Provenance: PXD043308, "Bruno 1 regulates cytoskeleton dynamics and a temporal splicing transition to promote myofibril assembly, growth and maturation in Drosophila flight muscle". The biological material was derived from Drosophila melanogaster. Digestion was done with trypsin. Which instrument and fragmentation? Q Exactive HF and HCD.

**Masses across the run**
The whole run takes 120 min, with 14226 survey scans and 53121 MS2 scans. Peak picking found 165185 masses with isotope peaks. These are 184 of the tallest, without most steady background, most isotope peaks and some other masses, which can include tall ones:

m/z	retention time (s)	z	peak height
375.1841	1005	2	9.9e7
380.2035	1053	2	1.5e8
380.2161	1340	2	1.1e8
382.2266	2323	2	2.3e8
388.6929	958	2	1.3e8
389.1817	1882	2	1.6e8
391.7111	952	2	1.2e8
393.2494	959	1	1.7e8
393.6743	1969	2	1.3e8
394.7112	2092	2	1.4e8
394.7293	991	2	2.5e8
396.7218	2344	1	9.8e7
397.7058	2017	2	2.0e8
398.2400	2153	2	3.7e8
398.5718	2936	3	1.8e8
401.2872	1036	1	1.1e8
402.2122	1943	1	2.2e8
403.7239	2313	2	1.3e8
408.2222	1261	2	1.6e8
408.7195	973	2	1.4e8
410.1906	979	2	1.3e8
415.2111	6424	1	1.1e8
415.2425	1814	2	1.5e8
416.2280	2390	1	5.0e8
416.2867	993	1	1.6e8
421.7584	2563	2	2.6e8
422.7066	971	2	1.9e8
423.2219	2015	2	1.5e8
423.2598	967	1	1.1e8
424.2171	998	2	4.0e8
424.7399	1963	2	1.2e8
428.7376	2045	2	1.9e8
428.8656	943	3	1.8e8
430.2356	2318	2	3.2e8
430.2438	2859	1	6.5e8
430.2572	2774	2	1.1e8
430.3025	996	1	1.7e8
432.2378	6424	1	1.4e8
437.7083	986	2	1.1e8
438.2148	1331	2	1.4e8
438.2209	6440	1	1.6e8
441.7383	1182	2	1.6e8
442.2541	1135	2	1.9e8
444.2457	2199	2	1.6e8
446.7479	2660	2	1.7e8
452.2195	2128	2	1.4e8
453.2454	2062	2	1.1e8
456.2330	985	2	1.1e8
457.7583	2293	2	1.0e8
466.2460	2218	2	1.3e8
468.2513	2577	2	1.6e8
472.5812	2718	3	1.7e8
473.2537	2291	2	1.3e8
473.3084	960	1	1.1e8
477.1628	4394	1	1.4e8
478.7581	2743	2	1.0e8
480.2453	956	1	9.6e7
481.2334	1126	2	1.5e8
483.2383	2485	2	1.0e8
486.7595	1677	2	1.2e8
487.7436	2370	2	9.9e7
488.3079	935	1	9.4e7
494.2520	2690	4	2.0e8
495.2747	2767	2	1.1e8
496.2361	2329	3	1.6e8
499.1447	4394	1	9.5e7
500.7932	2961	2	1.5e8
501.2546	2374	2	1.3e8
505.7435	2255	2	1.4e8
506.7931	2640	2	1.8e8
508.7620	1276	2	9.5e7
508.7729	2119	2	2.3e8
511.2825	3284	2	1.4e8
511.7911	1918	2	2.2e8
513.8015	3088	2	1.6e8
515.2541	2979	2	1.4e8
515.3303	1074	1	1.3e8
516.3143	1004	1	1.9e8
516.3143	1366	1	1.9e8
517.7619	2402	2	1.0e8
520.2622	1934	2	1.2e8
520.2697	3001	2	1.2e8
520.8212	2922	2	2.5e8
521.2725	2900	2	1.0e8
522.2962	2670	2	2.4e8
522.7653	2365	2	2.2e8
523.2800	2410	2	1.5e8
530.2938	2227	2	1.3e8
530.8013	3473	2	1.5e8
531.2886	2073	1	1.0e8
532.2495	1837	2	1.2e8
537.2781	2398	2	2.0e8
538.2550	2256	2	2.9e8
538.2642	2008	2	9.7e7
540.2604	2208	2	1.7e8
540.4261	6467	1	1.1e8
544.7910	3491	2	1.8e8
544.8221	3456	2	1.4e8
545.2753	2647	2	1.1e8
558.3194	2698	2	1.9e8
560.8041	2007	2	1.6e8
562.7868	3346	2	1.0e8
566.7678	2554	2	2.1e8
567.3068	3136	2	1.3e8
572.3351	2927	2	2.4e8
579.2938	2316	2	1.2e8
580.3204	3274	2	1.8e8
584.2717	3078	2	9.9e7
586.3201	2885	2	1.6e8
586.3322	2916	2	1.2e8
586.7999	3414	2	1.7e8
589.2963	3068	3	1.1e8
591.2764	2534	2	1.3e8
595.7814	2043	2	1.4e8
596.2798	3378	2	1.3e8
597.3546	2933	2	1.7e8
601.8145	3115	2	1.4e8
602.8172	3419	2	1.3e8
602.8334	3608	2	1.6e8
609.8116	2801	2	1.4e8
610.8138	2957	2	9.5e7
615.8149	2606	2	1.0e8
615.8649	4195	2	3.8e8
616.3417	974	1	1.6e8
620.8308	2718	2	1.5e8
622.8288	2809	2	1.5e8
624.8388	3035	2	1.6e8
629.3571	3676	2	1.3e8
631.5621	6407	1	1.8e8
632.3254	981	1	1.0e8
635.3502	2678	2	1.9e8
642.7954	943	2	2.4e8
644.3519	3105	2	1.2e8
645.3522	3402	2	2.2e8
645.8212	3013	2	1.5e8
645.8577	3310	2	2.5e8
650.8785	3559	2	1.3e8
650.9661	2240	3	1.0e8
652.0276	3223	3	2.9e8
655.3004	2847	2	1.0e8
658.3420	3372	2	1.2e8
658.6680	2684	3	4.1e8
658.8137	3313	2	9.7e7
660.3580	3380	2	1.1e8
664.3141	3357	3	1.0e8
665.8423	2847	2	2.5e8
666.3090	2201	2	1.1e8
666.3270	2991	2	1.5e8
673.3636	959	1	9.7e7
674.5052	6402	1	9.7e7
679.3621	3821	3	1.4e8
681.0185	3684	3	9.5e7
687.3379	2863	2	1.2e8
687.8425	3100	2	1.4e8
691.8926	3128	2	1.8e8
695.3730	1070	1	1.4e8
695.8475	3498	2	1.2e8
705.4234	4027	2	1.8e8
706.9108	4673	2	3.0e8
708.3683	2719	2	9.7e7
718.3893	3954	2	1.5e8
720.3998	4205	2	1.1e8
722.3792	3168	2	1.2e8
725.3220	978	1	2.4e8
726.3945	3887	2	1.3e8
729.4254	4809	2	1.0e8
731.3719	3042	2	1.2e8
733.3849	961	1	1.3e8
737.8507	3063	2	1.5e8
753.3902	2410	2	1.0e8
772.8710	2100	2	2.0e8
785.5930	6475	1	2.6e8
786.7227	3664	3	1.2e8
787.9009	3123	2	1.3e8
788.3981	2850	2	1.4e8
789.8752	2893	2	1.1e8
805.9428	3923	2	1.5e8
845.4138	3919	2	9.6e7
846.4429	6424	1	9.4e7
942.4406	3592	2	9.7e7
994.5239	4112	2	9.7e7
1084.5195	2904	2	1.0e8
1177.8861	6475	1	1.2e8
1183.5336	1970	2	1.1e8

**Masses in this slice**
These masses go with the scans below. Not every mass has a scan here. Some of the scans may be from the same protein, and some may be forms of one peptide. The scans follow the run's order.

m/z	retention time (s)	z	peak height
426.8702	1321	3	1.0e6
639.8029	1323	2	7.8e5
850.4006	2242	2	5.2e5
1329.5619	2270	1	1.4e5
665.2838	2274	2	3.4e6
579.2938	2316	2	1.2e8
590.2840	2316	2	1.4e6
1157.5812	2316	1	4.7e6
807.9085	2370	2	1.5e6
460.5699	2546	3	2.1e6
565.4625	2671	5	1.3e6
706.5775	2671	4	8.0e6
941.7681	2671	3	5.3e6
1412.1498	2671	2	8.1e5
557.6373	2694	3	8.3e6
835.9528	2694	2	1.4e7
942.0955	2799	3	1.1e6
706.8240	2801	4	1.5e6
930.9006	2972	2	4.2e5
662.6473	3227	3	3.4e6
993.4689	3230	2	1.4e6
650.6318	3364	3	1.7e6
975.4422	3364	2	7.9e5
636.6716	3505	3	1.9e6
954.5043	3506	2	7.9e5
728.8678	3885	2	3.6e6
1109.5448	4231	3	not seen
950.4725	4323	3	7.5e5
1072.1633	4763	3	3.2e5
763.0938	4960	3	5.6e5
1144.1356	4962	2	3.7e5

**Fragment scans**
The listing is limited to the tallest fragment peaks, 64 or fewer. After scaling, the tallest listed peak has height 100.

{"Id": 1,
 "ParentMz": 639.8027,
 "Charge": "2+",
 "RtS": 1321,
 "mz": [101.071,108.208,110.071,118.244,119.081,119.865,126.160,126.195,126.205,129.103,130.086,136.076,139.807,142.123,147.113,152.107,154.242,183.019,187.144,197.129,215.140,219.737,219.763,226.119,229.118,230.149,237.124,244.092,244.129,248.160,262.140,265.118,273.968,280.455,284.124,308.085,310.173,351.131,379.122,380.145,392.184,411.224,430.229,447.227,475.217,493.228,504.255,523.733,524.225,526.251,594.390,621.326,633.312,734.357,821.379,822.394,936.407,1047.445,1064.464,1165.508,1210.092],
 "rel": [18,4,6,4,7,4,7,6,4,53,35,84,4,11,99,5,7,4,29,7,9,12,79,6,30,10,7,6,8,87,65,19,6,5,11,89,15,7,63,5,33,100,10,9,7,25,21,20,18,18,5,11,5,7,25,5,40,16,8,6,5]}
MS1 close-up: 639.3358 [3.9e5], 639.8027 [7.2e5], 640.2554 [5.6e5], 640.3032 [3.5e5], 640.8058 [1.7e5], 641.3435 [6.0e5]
Assigned peaks:
- Imm-Q, 101.071
- Imm-H, 110.071
- y1-H2O, 129.103
- y1-NH3, 130.086
- Imm-Y, 136.076
- y1, 147.113
- a2, 187.144
- b2-H2O, 197.129
- b2, 215.140
- y2, 310.173
- y3, 447.227
- y4, 504.255
- y9-H2O++, 523.733
- y9-NH3++, 524.225
- y6, 734.357
- y7, 821.379
- y8, 936.407
- y9-NH3, 1047.445
- y9, 1064.464
- y10, 1165.508
Candidate: LTQDSTEGHYK
Posterior probability: 0.99
Source protein: LD25575p (P58IPK, Q9VHA8)

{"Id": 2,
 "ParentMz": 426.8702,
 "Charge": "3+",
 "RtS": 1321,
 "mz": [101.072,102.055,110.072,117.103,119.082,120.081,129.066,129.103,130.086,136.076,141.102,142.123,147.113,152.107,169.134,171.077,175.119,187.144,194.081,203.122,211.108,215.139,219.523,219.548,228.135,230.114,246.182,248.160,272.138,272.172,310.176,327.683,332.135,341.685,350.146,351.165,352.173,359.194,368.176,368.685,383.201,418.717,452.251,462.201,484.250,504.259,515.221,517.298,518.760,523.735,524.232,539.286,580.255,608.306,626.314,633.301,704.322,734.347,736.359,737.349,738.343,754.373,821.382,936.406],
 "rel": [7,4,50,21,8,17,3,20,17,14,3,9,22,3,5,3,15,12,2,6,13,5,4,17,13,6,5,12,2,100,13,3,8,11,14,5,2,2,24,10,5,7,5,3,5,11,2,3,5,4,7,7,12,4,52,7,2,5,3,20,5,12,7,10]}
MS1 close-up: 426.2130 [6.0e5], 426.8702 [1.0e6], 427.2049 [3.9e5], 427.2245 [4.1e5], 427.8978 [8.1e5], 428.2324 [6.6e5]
The same neutral mass as scan 1, in a different charge state and at about the same time. Shared peaks include scan 1's b2, y1, y2, y4, y6, y7 and y8.
Assigned peaks:
- Imm-Q, 101.072
- Imm-E, 102.055
- Imm-H, 110.072
- y1-H2O, 129.103
- y1-NH3, 130.086
- Imm-Y, 136.076
- y1, 147.113
- a2, 187.144
- b2, 215.139
- y2, 310.176
- y4, 504.259
- y9-H2O++, 523.735
- y5, 633.301
- y6, 734.347
- y7, 821.382
- y8, 936.406
Candidate: LTQDSTEGHYK
Posterior probability: 0.99
Source protein: LD25575p (P58IPK, Q9VHA8)
Another precursor seems to contribute: VQSSGFTK/2 at m/z 427.22, with b2 228.135, y2 248.160, y4 452.251, y5 539.286, y6 626.314, y7 754.373

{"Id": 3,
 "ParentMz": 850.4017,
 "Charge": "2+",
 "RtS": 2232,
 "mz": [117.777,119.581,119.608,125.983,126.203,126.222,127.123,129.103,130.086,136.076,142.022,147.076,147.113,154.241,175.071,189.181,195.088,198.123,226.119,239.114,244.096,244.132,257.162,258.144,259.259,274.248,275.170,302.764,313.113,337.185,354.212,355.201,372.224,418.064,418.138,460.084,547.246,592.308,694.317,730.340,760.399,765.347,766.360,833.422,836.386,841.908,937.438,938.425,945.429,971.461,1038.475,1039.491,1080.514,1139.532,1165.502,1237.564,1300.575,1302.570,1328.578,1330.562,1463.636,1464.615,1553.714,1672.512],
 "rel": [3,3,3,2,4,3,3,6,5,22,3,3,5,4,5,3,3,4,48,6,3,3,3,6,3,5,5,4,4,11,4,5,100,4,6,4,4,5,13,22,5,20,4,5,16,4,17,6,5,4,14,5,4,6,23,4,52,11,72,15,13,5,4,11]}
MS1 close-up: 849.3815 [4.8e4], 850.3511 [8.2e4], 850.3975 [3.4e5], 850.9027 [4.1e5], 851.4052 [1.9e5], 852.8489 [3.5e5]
Assigned peaks:
- y1-H2O, 129.103
- y1-NH3, 130.086
- Imm-Y, 136.076
- y1, 147.113
- internal PQ-CO, 198.123
- internal PQ, 226.119
- y2-H2O, 257.162
- y2-NH3, 258.144
- y2, 275.170
- b3-NH3, 354.212
- y3-NH3, 355.201
- y3, 372.224
- y5, 592.308
- b6, 730.340
- b8, 945.429
- b10, 1165.502
- a11, 1300.575
- b11, 1328.578
Candidate: LTRDEDTNYGYPQK
Posterior probability: 0.99
Source protein: Small ribosomal subunit protein RACK1 (Rack1, O18640)

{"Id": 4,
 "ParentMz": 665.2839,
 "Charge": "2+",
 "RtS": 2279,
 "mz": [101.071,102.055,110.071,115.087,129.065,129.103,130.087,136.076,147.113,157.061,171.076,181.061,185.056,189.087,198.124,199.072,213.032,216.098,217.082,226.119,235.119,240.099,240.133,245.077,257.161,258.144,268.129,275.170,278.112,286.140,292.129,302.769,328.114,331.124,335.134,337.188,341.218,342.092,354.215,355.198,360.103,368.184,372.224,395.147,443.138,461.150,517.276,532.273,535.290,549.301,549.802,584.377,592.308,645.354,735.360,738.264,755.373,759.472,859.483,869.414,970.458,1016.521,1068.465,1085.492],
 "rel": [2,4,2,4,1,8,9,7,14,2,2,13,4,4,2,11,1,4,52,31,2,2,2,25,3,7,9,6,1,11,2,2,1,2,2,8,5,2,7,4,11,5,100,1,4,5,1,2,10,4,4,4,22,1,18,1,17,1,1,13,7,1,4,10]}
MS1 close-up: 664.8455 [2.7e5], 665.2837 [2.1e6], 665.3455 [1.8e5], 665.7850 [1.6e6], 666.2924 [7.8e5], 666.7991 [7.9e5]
Compared with scan 3, this peptide measures about 370.24 Da lighter. The peaks in common include that scan's y1, y2, y3 and y5. Shifted by that mass: scan 3's b6 to 360.103 (b3 here).
Assigned peaks:
- Imm-Q, 101.071
- Imm-E, 102.055
- y1-H2O, 129.103
- y1-NH3, 130.087
- Imm-Y, 136.076
- y1, 147.113
- internal PQ-CO, 198.124
- internal TN, 216.098
- a2, 217.082
- internal PQ, 226.119
- b2, 245.077
- y2-H2O, 257.161
- y2-NH3, 258.144
- y2, 275.170
- internal NY, 278.112
- internal DTN, 331.124
- internal NYG, 335.134
- b3-H2O, 342.092
- y3-H2O, 354.215
- y3-NH3, 355.198
- b3, 360.103
- y3, 372.224
- b4-H2O, 443.138
- b4, 461.150
- y4-H2O, 517.276
- y4, 535.290
- y5, 592.308
- b6, 738.264
- y6, 755.373
- y7, 869.414
- y8, 970.458
- y9-NH3, 1068.465
- y9, 1085.492
Candidate: DEDTNYGYPQK
Posterior probability: 0.99
Source protein: Small ribosomal subunit protein RACK1 (Rack1, O18640)

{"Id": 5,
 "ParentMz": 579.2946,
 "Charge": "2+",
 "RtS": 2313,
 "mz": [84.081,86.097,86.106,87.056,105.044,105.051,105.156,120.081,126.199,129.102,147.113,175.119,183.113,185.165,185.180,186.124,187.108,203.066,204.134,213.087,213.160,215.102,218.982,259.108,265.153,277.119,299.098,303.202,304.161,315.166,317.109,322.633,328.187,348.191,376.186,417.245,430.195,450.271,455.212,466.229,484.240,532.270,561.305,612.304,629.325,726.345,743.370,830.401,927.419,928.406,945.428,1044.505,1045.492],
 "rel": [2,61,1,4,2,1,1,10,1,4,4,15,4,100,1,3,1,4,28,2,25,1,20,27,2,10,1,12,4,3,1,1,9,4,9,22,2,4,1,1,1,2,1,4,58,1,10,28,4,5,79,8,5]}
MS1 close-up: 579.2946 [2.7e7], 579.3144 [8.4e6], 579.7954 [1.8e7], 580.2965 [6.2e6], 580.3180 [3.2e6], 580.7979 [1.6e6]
Assigned peaks:
- Imm-L/I, 86.097
- Imm-N, 87.056
- y1, 175.119
- a2, 185.165
- internal VD-CO, 187.108
- internal DS, 203.066
- internal PD, 213.087
- b2, 213.160
- internal VD, 215.102
- internal DSN-H2O, 299.098
- y2, 304.161
- y5++, 315.166
- internal DSN, 317.109
- b3, 328.187
- y3, 417.245
- internal PDIE, 455.212
- y4, 532.270
- y5-NH3, 612.304
- y5, 629.325
- y6-NH3, 726.345
- y6, 743.370
- y7, 830.401
- y8-H2O, 927.419
- y8-NH3, 928.406
- y8, 945.428
- y9, 1044.505
Candidate: LVDSNPDIER
Posterior probability: 0.99
Source protein: ATP synthase-coupling factor 6, mitochondrial (ATPsynCF6, Q24407)

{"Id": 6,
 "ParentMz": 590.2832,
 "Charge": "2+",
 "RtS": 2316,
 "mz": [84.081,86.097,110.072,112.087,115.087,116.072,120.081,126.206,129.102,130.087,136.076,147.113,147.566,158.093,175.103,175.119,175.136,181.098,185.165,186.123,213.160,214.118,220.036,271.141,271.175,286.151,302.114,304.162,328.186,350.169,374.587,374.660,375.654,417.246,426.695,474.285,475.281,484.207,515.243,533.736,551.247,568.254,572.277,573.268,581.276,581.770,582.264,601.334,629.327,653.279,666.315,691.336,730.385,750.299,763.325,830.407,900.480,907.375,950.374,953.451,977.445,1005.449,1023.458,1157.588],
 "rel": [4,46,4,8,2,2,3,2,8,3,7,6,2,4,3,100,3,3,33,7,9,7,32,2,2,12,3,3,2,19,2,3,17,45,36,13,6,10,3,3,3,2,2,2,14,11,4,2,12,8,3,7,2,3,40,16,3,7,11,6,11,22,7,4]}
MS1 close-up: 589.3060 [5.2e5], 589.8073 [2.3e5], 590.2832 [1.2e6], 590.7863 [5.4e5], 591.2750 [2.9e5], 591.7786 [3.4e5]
Against scan 5, the neutral mass is about 21.98 Da heavier. Recurring here: that scan's b2, y1, y2, y3, y5 and y7. Shifted by that mass: that scan's b3 to 350.169.
Assigned peaks:
- Imm-L/I, 86.097
- Imm-R-NH3, 112.087
- y1-NH3, 158.093
- y1, 175.119
- a2, 185.165
- b2, 213.160
- y2-H2O, 286.151
- y2, 304.162
- b3, 350.169
- y3, 417.246
- y8++, 484.207
- y4-NH3, 515.243
- b5, 551.247
- parent-H2O++, 581.276
- parent-NH3++, 581.770
- y5, 629.327
- b7, 763.325
- y7, 830.407
- b9, 1005.449
Candidate: LVDSNPDIER + a sodium ion in place of a proton (+21.982 Da) (site open)
Posterior probability: 0.90
Source protein: ATP synthase-coupling factor 6, mitochondrial (ATPsynCF6, Q24407)

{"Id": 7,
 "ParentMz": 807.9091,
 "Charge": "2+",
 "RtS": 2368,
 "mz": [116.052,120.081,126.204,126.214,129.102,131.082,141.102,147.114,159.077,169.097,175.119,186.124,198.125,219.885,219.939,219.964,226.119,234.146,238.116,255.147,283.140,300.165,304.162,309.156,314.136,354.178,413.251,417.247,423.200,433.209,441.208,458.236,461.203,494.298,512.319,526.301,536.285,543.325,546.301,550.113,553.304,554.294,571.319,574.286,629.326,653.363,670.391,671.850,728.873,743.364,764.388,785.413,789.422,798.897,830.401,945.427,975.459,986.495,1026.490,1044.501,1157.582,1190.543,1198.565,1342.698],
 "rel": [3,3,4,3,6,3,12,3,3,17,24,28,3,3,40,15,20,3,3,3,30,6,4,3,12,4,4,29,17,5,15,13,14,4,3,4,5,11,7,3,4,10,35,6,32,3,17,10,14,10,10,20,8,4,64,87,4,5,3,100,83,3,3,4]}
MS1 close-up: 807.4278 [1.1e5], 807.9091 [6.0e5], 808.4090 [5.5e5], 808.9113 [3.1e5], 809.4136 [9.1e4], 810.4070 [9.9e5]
Against scan 5, the neutral mass is about 457.23 Da heavier. Recurring here: that scan's y1, y2, y3, y5, y6, y7, y8 and y9. Shifted by that mass: that scan's b2 to 670.391 (b7 here), b3 to 785.413 (b8 here).
Assigned peaks:
- a2, 131.082
- b2, 159.077
- y1, 175.119
- internal GGK[Carbamidomethyl], 300.165
- y2, 304.162
- internal GGK[Carbamidomethyl]L, 413.251
- y3, 417.247
- b5-NH3, 441.208
- b5, 458.236
- a6, 543.325
- b6-H2O, 553.304
- b6-NH3, 554.294
- b6, 571.319
- y5, 629.326
- b7-NH3, 653.363
- b7, 670.391
- y11++, 671.850
- y13++, 728.873
- y6, 743.364
- y14++, 764.388
- b8, 785.413
- parent-H2O++, 798.897
- y7, 830.401
- y8, 945.427
- b10, 986.495
- y9-H2O, 1026.490
- y9, 1044.501
- y10, 1157.582
- b12, 1198.565
- y11, 1342.698
Candidate: SAGGK[Carbamidomethyl]LVDSNPDIER
Posterior probability: 0.75
Other candidates: other, 0.25
Source protein: ATP synthase-coupling factor 6, mitochondrial (ATPsynCF6, Q24407), if the peptide is right

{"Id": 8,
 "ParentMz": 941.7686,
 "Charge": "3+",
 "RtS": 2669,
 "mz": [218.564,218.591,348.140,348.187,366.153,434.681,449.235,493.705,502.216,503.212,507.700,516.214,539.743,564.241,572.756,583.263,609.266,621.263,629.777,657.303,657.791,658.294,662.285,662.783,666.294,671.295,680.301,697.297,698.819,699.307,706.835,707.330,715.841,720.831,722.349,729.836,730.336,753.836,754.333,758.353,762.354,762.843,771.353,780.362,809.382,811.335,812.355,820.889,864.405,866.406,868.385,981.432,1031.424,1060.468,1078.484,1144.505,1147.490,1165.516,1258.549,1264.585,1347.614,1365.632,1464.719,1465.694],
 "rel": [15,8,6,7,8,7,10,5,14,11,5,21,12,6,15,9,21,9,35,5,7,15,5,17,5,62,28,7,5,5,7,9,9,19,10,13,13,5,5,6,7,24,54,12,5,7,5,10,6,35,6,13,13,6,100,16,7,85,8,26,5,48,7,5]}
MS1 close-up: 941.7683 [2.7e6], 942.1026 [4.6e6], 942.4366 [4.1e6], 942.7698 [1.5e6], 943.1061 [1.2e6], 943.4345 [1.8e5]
Assigned peaks:
- b3-H2O, 348.140
- y4, 348.187
- b3, 366.153
- b8++, 434.681
- y5, 449.235
- b4, 503.212
- b9-NH3++, 507.700
- b9++, 516.214
- y11++, 539.743
- b10-NH3++, 564.241
- b10++, 572.756
- y12++, 583.263
- y6, 609.266
- b11-NH3++, 621.263
- b11++, 629.777
- b12-H2O++, 671.295
- b12++, 680.301
- b6, 697.297
- b13-H2O++, 720.831
- y7, 722.349
- b13++, 729.836
- b13++ M+1, 730.336
- b14-H2O++, 771.353
- b14++, 780.362
- y8, 809.382
- b7, 811.335
- b15-H2O++, 820.889
- b16-H2O++, 864.405
- y9, 866.406
- y10, 981.432
- b9, 1031.424
- y11-H2O, 1060.468
- y11, 1078.484
- b10, 1144.505
- y12, 1165.516
- b11, 1258.549
- y13, 1264.585
- y14-H2O, 1347.614
- y14, 1365.632
Candidate: NNHHGHNGYLNTVTVSPDGSLC[Carbamidomethyl]TSGGK
Posterior probability: 0.99
Source protein: Small ribosomal subunit protein RACK1 (Rack1, O18640)

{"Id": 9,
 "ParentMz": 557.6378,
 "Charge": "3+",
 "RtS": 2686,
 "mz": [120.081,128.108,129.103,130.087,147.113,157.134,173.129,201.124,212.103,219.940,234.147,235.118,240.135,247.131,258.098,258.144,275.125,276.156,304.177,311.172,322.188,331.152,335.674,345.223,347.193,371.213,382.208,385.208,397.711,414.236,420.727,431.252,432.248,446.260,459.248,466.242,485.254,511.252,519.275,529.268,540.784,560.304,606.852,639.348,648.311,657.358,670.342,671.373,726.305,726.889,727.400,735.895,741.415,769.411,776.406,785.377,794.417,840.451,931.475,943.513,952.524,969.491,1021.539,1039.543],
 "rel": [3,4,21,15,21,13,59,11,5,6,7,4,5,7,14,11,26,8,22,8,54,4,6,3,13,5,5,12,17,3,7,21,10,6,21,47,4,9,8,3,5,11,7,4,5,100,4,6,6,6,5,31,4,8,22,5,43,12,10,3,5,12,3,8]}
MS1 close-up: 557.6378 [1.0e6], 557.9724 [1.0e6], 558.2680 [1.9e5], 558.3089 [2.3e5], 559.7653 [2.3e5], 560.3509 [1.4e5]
Assigned peaks:
- y1-H2O, 129.103
- y1-NH3, 130.087
- y1, 147.113
- a2, 173.129
- b2, 201.124
- y2, 234.147
- internal VSPT, 385.208
- y4-H2O, 414.236
- y4, 432.248
- y5, 519.275
- y11++, 606.852
- y12++, 671.373
- y13-H2O++, 726.889
- y13++, 735.895
- y9, 943.513
Candidate: TVEELRPEVVSPTSK
Posterior probability: 0.99
Source protein: Small ribosomal subunit protein RACK1 (Rack1, O18640)

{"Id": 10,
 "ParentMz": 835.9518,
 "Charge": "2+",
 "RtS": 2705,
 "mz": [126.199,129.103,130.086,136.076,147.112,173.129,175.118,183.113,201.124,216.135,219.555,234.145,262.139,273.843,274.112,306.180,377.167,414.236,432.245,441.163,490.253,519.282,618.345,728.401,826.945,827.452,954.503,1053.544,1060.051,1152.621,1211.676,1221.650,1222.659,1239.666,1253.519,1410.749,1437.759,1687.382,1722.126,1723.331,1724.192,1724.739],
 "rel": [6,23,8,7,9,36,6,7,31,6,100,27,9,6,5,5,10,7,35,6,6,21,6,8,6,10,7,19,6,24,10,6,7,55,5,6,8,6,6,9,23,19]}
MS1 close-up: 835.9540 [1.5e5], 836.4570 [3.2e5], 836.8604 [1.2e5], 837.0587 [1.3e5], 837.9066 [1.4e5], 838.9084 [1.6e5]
The same neutral mass as scan 9, in a different charge state and at about the same time. Recurring here: scan 9's b2, y1, y2, y4 and y5.
Assigned peaks:
- y1-H2O, 129.103
- y1-NH3, 130.086
- y1, 147.112
- a2, 173.129
- b2-H2O, 183.113
- b2, 201.124
- y2-H2O, 216.135
- y2, 234.145
- y4-H2O, 414.236
- y4, 432.245
- y5, 519.282
- y6, 618.345
- b6, 728.401
- parent-H2O++, 826.945
- parent-NH3++, 827.452
- b8, 954.503
- b9, 1053.544
- b10, 1152.621
- b11-H2O, 1221.650
- b11-H2O M+1, 1222.659
- b11, 1239.666
- b13, 1437.759
Candidate: TVEELRPEVVSPTSK
Posterior probability: 0.99
Source protein: Small ribosomal subunit protein RACK1 (Rack1, O18640)

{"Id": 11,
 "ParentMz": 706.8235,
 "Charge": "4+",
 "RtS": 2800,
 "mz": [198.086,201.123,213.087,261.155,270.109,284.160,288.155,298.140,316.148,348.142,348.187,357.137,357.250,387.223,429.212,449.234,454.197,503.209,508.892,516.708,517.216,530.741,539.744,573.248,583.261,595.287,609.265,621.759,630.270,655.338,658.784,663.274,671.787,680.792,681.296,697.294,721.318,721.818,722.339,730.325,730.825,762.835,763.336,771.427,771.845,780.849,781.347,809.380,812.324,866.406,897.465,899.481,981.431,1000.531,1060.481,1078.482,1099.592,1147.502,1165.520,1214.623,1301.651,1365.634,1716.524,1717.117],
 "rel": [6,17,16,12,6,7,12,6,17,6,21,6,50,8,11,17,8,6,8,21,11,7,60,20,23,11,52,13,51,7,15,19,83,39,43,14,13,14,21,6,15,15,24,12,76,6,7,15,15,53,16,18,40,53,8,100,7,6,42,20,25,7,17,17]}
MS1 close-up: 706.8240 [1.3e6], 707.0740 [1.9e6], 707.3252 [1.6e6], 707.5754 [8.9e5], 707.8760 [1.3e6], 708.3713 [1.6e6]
Relative to scan 8, the neutral mass is about 0.98 Da heavier. The peaks in common include scan 8's y8, y9, y10, y11, y11++, y12, y12++ and y14. Moved by the same mass, divided by the ion's charge: that scan's b7 to 812.324, b9++ to 516.708, b10++ to 573.248, b11++ to 630.270, b12++ to 680.792.
Assigned peaks:
- internal TV, 201.123
- internal PD, 213.087
- y3, 261.155
- internal PDG, 270.109
- internal VSP, 284.160
- internal TVS, 288.155
- b3-H2O, 348.142
- y4, 348.187
- internal SPDG, 357.137
- internal VTVS, 387.223
- y5, 449.234
- b12+++, 454.197
- b4, 503.209
- b9++, 516.708
- y11-H2O++, 530.741
- y11++, 539.744
- b10++, 573.248
- y12++, 583.261
- y6, 609.265
- b11-NH3++, 621.759
- b11++, 630.270
- b12-H2O++, 671.787
- b12++, 680.792
- b12++ M+1, 681.296
- b6, 697.294
- b13-H2O++, 721.318
- b13-NH3++, 721.818
- b13++, 730.325
- b14-H2O++, 771.845
- b14++, 780.849
- b14++ M+1, 781.347
- y8, 809.380
- b7, 812.324
- y9, 866.406
- y10, 981.431
- y11-H2O, 1060.481
- y11, 1078.482
- y12-H2O, 1147.502
- y12, 1165.520
- y14, 1365.634
Candidate: NNHHGHN[Deamidated]GYLNTVTVSPDGSLC[Carbamidomethyl]TSGGK
Posterior probability: 0.95
Source protein: Small ribosomal subunit protein RACK1 (Rack1, O18640)

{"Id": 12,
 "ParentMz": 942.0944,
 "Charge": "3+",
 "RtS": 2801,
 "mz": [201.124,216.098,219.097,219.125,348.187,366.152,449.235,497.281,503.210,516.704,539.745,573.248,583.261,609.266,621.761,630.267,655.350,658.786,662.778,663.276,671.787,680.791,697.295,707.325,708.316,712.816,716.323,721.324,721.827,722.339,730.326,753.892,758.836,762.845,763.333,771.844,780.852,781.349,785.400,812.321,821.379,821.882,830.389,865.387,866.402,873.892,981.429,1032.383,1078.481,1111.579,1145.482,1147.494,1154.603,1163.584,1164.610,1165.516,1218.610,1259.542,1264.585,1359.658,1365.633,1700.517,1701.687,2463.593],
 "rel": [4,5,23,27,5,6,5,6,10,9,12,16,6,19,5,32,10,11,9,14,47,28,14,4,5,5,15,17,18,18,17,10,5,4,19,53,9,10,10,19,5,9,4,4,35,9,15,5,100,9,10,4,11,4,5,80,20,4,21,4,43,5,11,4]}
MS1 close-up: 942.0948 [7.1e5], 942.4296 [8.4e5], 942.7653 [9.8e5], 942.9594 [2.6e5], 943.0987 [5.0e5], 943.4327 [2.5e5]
Same neutral mass as scan 11, in a different charge state and at about the same time. The peaks in common include scan 11's y6, y9, y10, y11, y11++, y12, y12++ and y14.
Assigned peaks:
- internal TV, 201.124
- internal NT, 216.098
- y4, 348.187
- b3, 366.152
- y5, 449.235
- b4, 503.210
- b9++, 516.704
- y11++, 539.745
- b10++, 573.248
- y12++, 583.261
- y6, 609.266
- b11-NH3++, 621.761
- b11++, 630.267
- b12-H2O++, 671.787
- b12++, 680.791
- b6, 697.295
- b13-H2O++, 721.324
- b13-H2O++ M+1, 721.827
- b13++, 730.326
- b14-H2O++, 771.844
- b14++, 780.852
- b14++ M+1, 781.349
- b7, 812.321
- b15-H2O++, 821.379
- b15-H2O++ M+1, 821.882
- b15++, 830.389
- b16-NH3++, 865.387
- y9, 866.402
- b16++, 873.892
- y10, 981.429
- y11, 1078.481
- b10, 1145.482
- y12-H2O, 1147.494
- y12, 1165.516
- b11, 1259.542
- y13, 1264.585
- y14, 1365.633
Candidate: NNHHGHN[Deamidated]GYLNTVTVSPDGSLC[Carbamidomethyl]TSGGK
Posterior probability: 0.98
Source protein: Small ribosomal subunit protein RACK1 (Rack1, O18640)

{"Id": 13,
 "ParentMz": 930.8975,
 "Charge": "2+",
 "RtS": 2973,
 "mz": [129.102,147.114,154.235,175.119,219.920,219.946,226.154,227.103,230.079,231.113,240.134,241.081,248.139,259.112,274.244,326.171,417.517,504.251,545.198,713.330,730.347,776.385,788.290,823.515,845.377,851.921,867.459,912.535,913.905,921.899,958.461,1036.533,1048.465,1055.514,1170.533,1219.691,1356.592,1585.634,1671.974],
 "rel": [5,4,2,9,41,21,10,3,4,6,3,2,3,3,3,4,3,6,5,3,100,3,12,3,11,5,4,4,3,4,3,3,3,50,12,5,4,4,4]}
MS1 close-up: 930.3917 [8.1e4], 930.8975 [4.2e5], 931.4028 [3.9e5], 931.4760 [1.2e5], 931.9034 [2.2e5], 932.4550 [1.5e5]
Assigned peaks:
- y1, 175.119
- internal PE, 227.103
- internal DN, 230.079
- a2, 248.139
- b2-NH3, 259.112
- internal DPL, 326.171
- y4, 504.251
- b5-NH3, 545.198
- y6-NH3, 713.330
- y6, 730.347
- b7-H2O, 788.290
- y7, 845.377
- parent-H2O++, 921.899
- y8, 958.461
- y9, 1055.514
- y10, 1170.533
- y12, 1356.592
Candidate: QFDNGEDPLDPESNQR
Posterior probability: 0.90
Source protein: LD25575p (P58IPK, Q9VHA8)

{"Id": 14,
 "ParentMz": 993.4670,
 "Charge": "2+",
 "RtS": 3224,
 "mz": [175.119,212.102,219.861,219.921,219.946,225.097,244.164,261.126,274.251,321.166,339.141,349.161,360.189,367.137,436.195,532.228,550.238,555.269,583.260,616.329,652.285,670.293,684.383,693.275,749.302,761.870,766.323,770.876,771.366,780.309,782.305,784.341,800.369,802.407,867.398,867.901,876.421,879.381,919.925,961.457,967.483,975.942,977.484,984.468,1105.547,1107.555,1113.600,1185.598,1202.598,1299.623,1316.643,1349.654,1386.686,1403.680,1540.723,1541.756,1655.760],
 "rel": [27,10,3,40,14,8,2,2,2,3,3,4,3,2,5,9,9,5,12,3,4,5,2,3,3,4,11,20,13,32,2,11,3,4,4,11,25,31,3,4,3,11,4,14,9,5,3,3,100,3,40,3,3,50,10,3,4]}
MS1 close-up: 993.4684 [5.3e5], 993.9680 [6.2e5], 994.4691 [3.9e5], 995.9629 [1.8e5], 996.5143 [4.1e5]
Assigned peaks:
- y1, 175.119
- internal PN, 212.102
- internal HS, 225.097
- internal NHS, 339.141
- internal PNH, 349.161
- internal SPNH, 436.195
- internal PNHSN, 550.238
- a5, 555.269
- b5, 583.260
- b6-H2O, 652.285
- b6, 670.293
- y5, 693.275
- y13-H2O++, 761.870
- b7-H2O, 766.323
- y13++, 770.876
- y6, 780.309
- b7, 784.341
- y15-H2O++, 867.398
- y15-NH3++, 867.901
- y15++, 876.421
- y7, 879.381
- y16++, 919.925
- parent-H2O++, 984.468
- y9, 1105.547
- b10, 1107.555
- y10, 1202.598
- y11-NH3, 1299.623
- y11, 1316.643
- y12, 1403.680
- y13, 1540.723
Candidate: FSPNHSNPIIVSC[Carbamidomethyl]GWDR
Posterior probability: 0.99
Source protein: Small ribosomal subunit protein RACK1 (Rack1, O18640)

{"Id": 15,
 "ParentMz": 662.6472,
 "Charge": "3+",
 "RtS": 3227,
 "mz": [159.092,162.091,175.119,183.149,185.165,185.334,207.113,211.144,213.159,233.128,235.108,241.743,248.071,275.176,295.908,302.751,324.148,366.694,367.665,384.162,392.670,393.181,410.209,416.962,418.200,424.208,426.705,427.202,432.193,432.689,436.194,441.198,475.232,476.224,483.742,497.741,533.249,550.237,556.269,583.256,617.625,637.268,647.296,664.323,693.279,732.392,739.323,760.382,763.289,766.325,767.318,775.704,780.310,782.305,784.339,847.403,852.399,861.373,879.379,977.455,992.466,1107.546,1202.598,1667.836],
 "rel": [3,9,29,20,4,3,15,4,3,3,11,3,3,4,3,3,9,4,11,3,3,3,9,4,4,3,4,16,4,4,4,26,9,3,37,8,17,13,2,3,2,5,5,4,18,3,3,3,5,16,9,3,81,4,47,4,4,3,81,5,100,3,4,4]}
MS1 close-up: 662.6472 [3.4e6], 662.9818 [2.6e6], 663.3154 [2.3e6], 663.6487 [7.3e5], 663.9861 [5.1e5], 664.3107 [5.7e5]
Same neutral mass as scan 14, at another charge and at about the same time. Recurring here: scan 14's b5, b7, b10, y1, y5, y6, y7 and y10.
Assigned peaks:
- Imm-W, 159.092
- y1, 175.119
- internal PI-CO, 183.149
- internal IV-CO, 185.165
- a2, 207.113
- internal PI, 211.144
- internal IV, 213.159
- b2, 235.108
- internal SC[Carbamidomethyl], 248.071
- b7-NH3++, 384.162
- b7++, 392.670
- b8-H2O++, 432.193
- b8-NH3++, 432.689
- internal SPNH, 436.194
- b8++, 441.198
- y3, 476.224
- b9++, 497.741
- y4, 533.249
- internal PNHSN, 550.237
- b5, 583.256
- y5, 693.279
- y6-NH3, 763.289
- b7-H2O, 766.325
- b7-NH3, 767.318
- y6, 780.310
- b7, 784.339
- y7-H2O, 861.373
- y7, 879.379
- b9-NH3, 977.455
- y8, 992.466
- b10, 1107.546
- y10, 1202.598
Candidate: FSPNHSNPIIVSC[Carbamidomethyl]GWDR
Posterior probability: 0.99
Source protein: Small ribosomal subunit protein RACK1 (Rack1, O18640)

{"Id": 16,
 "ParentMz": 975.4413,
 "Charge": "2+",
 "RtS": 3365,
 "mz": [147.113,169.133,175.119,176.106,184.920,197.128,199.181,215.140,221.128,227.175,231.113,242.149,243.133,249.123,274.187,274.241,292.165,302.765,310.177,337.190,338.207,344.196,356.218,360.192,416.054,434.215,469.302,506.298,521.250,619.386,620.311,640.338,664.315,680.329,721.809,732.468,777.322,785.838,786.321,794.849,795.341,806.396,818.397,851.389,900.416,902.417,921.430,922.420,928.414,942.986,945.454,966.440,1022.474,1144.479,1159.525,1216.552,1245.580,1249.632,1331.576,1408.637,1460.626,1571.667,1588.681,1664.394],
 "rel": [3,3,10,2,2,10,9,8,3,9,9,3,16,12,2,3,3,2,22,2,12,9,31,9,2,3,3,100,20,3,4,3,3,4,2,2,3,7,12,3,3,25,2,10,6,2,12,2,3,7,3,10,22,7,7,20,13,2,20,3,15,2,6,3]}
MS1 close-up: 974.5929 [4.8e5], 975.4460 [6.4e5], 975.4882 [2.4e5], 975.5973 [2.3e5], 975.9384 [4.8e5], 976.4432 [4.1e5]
Assigned peaks:
- y1, 175.119
- internal TI-H2O, 197.128
- internal TI, 215.140
- a2, 221.128
- b2-H2O, 231.113
- internal IQ, 242.149
- b2, 249.123
- y2, 274.187
- b3-H2O, 344.196
- y3, 434.215
- y4, 521.250
- y5, 620.311
- y12-H2O++, 721.809
- y13-H2O++, 785.838
- y13-NH3++, 786.321
- y13++, 794.849
- y6, 806.396
- y14++, 851.389
- a8, 900.416
- y7, 921.430
- b8, 928.414
- parent-H2O++, 966.440
- y8, 1022.474
- b10, 1144.479
- y9, 1159.525
- y10, 1216.552
- y11, 1331.576
- y12, 1460.626
- y13-NH3, 1571.667
- y13, 1588.681
Candidate: FTIQEDGHTDWVSC[Carbamidomethyl]VR
Posterior probability: 0.99
Source protein: Small ribosomal subunit protein RACK1 (Rack1, O18640)

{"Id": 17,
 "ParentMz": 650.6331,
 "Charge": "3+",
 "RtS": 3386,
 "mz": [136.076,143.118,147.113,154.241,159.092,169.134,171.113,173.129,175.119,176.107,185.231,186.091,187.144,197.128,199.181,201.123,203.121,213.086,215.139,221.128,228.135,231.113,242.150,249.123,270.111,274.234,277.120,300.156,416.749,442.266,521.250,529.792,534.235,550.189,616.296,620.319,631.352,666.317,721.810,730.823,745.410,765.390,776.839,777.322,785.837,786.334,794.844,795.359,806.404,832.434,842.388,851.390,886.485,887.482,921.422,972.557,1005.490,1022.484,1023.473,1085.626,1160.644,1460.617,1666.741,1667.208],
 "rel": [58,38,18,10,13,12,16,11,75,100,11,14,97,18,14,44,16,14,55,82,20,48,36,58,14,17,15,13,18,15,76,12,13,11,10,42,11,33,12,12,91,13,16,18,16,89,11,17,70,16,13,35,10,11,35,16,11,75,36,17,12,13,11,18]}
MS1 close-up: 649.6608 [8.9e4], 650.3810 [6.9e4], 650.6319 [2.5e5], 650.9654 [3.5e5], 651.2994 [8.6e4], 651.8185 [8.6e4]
The same neutral mass as scan 16, in a different charge state and at about the same time. Shared peaks include scan 16's y4, y5, y6, y7, y8, y12, y13++ and y14++.
Assigned peaks:
- Imm-W, 159.092
- y1, 175.119
- internal TI-CO, 187.144
- internal TI-H2O, 197.128
- internal TI, 215.139
- a2, 221.128
- b2-H2O, 231.113
- internal IQ, 242.150
- b2, 249.123
- y4, 521.250
- y5, 620.319
- y12-H2O++, 721.810
- y12++, 730.823
- y13-H2O++, 785.837
- y13-NH3++, 786.334
- y13++, 794.844
- y6, 806.404
- y14-H2O++, 842.388
- y14++, 851.390
- y7, 921.422
- y8, 1022.484
- y12, 1460.617
Candidate: FTIQEDGHTDWVSC[Carbamidomethyl]VR
Posterior probability: 0.99
Source protein: Small ribosomal subunit protein RACK1 (Rack1, O18640)

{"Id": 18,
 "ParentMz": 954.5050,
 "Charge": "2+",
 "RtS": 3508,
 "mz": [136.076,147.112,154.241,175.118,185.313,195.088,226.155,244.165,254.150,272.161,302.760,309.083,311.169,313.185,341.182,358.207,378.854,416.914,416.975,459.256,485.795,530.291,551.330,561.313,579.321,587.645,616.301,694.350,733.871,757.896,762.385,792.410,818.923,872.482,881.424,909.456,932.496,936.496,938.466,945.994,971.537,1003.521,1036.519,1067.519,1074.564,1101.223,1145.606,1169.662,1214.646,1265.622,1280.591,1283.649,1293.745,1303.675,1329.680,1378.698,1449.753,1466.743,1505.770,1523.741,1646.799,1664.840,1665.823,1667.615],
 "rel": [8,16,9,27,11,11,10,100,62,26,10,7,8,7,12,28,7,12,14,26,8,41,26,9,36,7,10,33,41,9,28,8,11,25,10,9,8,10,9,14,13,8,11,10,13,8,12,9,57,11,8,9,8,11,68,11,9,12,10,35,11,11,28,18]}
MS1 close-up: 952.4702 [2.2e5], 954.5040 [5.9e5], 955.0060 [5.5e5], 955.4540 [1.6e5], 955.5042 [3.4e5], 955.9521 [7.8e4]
Assigned peaks:
- y1, 147.112
- internal GH, 195.088
- y2-H2O, 226.155
- y2, 244.165
- b3-H2O, 254.150
- b3, 272.161
- internal QIA, 313.185
- y3-NH3, 341.182
- y3, 358.207
- y4, 459.256
- y5, 530.291
- a6, 551.330
- b6-H2O, 561.313
- b6, 579.321
- b7, 694.350
- y13++, 733.871
- y14++, 762.385
- y15++, 818.923
- y8, 872.482
- parent-NH3++, 945.994
- y9, 971.537
- b10, 1036.519
- y11, 1214.646
- b12, 1265.622
- y12, 1329.680
- b13, 1378.698
- b14, 1449.753
- y13, 1466.743
- y14-H2O, 1505.770
- y14, 1523.741
- b16-H2O, 1646.799
- b16, 1664.840
Candidate: GTLIGHN[Deamidated]GWVTQIATNPK
Posterior probability: 0.99
Source protein: Small ribosomal subunit protein RACK1 (Rack1, O18640)

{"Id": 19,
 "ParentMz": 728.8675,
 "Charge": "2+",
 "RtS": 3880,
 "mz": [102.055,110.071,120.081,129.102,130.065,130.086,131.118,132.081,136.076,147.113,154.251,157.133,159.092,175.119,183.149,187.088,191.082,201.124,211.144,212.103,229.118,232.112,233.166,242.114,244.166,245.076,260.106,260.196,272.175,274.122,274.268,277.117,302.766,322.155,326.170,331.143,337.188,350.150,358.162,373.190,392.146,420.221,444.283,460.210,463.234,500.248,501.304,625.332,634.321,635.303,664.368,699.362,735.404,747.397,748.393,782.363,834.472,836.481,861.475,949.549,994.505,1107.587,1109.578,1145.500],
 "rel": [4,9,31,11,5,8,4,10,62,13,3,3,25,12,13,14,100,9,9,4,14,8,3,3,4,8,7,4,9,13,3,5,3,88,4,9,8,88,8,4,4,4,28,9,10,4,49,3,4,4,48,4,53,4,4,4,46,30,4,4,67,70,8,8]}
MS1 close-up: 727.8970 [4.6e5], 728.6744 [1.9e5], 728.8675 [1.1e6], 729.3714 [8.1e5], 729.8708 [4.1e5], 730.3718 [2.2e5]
Assigned peaks:
- y1-H2O, 129.102
- y1-NH3, 130.086
- Imm-Y, 136.076
- y1, 147.113
- Imm-W, 159.092
- internal SI, 201.124
- internal C[Carbamidomethyl]V-CO, 232.112
- internal GPS, 242.114
- internal C[Carbamidomethyl]V, 260.106
- y2, 260.196
- internal LC[Carbamidomethyl], 274.122
- a2, 322.155
- internal C[Carbamidomethyl]VA, 331.143
- b2, 350.150
- internal LC[Carbamidomethyl]V, 373.190
- y4, 444.283
- b3, 463.234
- y5, 501.304
- y6, 664.368
- y7, 735.404
- y8, 834.472
- y9, 994.505
- y10, 1107.587
Candidate: YWLC[Carbamidomethyl]VAYGPSIK
Posterior probability: 0.99
Source protein: Small ribosomal subunit protein RACK1 (Rack1, O18640)

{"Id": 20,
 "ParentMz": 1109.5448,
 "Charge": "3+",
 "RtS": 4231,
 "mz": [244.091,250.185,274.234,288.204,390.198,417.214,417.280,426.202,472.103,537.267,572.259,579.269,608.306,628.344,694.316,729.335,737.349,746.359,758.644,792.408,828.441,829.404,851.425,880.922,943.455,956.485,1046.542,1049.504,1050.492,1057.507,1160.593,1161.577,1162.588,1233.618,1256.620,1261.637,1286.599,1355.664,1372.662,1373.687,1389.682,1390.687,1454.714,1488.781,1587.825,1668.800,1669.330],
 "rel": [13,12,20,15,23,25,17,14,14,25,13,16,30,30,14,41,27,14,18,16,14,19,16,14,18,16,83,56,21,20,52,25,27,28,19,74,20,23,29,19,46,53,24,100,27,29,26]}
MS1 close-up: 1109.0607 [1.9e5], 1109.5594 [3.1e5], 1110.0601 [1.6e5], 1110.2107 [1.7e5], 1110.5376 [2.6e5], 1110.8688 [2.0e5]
Assigned peaks:
- y2, 288.204
- b10++, 579.269
- y11-H2O++, 608.306
- y9, 1049.504
- y10, 1162.588
- y11, 1233.618
- b11, 1256.620
- b12, 1355.664
Candidate: LYGHSHFISDVVLSSDGNYALSGSWDQTLR isolated at M+2
Posterior probability: 0.60
Other candidates: other, 0.40
Source protein: Small ribosomal subunit protein RACK1 (Rack1, O18640), if the peptide is right

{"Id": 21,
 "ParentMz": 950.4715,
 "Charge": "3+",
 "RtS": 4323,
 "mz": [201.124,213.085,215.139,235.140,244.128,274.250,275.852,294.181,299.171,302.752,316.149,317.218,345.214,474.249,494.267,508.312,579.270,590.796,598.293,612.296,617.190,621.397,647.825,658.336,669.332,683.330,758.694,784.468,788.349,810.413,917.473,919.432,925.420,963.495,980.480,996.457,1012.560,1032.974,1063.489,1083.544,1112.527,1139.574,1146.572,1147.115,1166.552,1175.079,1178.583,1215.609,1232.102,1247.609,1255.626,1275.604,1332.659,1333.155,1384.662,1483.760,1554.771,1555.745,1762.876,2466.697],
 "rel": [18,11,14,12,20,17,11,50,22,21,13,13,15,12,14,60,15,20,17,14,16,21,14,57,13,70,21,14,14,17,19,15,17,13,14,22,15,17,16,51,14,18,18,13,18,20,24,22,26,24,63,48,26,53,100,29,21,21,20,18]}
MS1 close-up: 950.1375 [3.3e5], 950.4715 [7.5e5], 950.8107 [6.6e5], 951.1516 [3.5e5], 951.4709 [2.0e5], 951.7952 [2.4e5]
Assigned peaks:
- internal LS, 201.124
- internal LT, 215.139
- y2, 294.181
- b3, 299.171
- internal LSD, 316.149
- y4, 508.312
- y10-H2O++, 590.796
- b11++, 612.296
- y5, 621.397
- b12++, 647.825
- b13++, 683.330
- y6, 784.468
- y8, 1012.560
- b20++, 1032.974
- y22++, 1232.102
- y11, 1255.626
- y23++, 1275.604
- y12, 1384.662
- y13, 1483.760
- y14, 1554.771
- y16, 1762.876
Candidate: GQLSDALTHYHAAVEGDANNYLTLFK isolated at M+1
Posterior probability: 0.99
Source protein: LD25575p (P58IPK, Q9VHA8)

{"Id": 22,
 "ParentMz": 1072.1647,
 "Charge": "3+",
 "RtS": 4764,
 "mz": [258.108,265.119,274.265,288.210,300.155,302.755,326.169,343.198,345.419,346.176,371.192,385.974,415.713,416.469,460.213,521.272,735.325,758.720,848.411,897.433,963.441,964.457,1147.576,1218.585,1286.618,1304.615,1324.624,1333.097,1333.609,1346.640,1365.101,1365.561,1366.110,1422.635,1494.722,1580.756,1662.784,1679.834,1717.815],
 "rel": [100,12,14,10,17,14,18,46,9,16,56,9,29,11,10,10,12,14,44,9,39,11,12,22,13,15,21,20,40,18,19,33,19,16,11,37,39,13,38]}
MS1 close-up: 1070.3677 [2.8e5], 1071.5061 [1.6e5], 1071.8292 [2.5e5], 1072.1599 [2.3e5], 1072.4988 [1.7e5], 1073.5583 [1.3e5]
Assigned peaks:
- b3, 258.108
- internal DAL, 300.155
- a4, 343.198
- b4, 371.192
- y4-NH3, 460.213
- y6, 735.325
- y7, 848.411
- y8, 963.441
- y11, 1218.585
- y24-CH4SO++, 1333.097
- y24-CH4SO++ M+1, 1333.609
- y12, 1346.640
- y24++, 1365.101
- y14, 1580.756
- y15, 1717.815
Candidate: ADALLGTEM[Oxidation]YDDAIHSFQAALDLEESNTR isolated at M+2
Posterior probability: 0.90
Source protein: LD25575p (P58IPK, Q9VHA8)

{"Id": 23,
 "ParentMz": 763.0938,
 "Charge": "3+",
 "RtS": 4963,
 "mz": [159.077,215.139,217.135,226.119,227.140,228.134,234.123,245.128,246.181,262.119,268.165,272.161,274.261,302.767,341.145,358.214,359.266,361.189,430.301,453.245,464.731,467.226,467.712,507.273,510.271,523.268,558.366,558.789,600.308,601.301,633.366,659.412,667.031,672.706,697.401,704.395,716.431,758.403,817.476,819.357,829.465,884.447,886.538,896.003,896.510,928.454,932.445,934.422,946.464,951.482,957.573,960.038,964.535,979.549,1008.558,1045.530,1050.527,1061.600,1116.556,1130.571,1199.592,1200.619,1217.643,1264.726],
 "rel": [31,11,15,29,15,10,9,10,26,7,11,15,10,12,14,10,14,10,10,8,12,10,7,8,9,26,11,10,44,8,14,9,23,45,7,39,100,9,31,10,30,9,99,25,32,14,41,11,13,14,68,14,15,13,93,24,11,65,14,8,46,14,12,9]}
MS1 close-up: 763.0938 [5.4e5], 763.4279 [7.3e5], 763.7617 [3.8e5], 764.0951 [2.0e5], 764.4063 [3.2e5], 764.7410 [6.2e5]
Assigned peaks:
- b2, 159.077
- internal TL, 215.139
- internal PQ, 226.119
- internal GLG, 228.134
- y2, 246.181
- b3, 272.161
- y3, 359.266
- y4, 430.301
- y6, 558.366
- y7, 659.412
- y21+++, 672.706
- y8, 716.431
- b8, 819.357
- y10, 886.538
- y19++, 896.003
- y19++ M+1, 896.510
- b9, 932.445
- y11, 957.573
- y20++, 960.038
- y21++, 1008.558
- b10, 1045.530
- b11, 1116.556
- b12-H2O, 1199.592
Candidate: SALPQDNALLATLAGLGTGAAIVK and a sodium ion in place of a proton (+21.982 Da), position not fixed by the fragments
Posterior probability: 0.90
Source protein: GEO09659p1 (Dmel\CG13220, Q6NP72)

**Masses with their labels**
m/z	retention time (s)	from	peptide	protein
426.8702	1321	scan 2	LTQDSTEGHYK	P58IPK
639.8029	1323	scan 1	LTQDSTEGHYK	P58IPK
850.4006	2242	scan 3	LTRDEDTNYGYPQK	Rack1
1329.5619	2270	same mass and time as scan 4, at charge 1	DEDTNYGYPQK	Rack1
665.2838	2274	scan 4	DEDTNYGYPQK	Rack1
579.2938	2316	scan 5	LVDSNPDIER	ATPsynCF6
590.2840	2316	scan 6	LVDSNPDIER and a sodium ion in place of a proton (+21.982 Da), position not fixed by the fragments	ATPsynCF6
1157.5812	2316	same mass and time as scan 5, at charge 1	LVDSNPDIER	ATPsynCF6
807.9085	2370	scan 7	SAGGK[Carbamidomethyl]LVDSNPDIER (uncertain)	ATPsynCF6, if the peptide is right
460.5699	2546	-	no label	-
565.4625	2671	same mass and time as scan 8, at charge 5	NNHHGHNGYLNTVTVSPDGSLC[Carbamidomethyl]TSGGK	Rack1
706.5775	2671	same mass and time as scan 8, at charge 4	NNHHGHNGYLNTVTVSPDGSLC[Carbamidomethyl]TSGGK	Rack1
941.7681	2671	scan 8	NNHHGHNGYLNTVTVSPDGSLC[Carbamidomethyl]TSGGK	Rack1
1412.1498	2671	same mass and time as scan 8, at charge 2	NNHHGHNGYLNTVTVSPDGSLC[Carbamidomethyl]TSGGK	Rack1
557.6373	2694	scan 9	TVEELRPEVVSPTSK	Rack1
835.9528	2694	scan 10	TVEELRPEVVSPTSK	Rack1
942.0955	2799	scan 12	NNHHGHN[Deamidated]GYLNTVTVSPDGSLC[Carbamidomethyl]TSGGK	Rack1
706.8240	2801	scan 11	NNHHGHN[Deamidated]GYLNTVTVSPDGSLC[Carbamidomethyl]TSGGK	Rack1
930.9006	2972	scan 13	QFDNGEDPLDPESNQR	P58IPK
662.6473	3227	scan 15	FSPNHSNPIIVSC[Carbamidomethyl]GWDR	Rack1
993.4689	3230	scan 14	FSPNHSNPIIVSC[Carbamidomethyl]GWDR	Rack1
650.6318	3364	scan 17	FTIQEDGHTDWVSC[Carbamidomethyl]VR	Rack1
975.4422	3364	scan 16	FTIQEDGHTDWVSC[Carbamidomethyl]VR	Rack1
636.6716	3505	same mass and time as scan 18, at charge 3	GTLIGHN[Deamidated]GWVTQIATNPK	Rack1
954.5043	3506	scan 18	GTLIGHN[Deamidated]GWVTQIATNPK	Rack1
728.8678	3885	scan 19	YWLC[Carbamidomethyl]VAYGPSIK	Rack1
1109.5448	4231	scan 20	LYGHSHFISDVVLSSDGNYALSGSWDQTLR isolated at M+2 (uncertain)	Rack1, if the peptide is right
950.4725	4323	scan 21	GQLSDALTHYHAAVEGDANNYLTLFK isolated at M+1	P58IPK
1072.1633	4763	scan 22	ADALLGTEM[Oxidation]YDDAIHSFQAALDLEESNTR isolated at M+2	P58IPK
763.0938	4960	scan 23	SALPQDNALLATLAGLGTGAAIVK with a sodium ion in place of a proton (+21.982 Da) (unlocalised)	GEO09659p1 (Q6NP72)
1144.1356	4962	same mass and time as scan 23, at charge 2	SALPQDNALLATLAGLGTGAAIVK + a sodium ion in place of a proton (+21.982 Da) (site open)	GEO09659p1 (Q6NP72)

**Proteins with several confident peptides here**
- Scans 1, 2, 13, 21 and 22: 4 peptides of LD25575p (P58IPK, Q9VHA8). These scans cover residues 57-82, 220-230, 349-377 and 458-473 of its 498 residues.
- Scans 3, 4, 8, 9, 10, 11, 12, 14, 15, 16, 17, 18 and 19: 8 peptides of Small ribosomal subunit protein RACK1 (Rack1, O18640). These scans cover residues 9-26, 45-58, 141-173, 187-213, 247-258 and 267-281 of its 318 residues. Scan 20 may belong here too.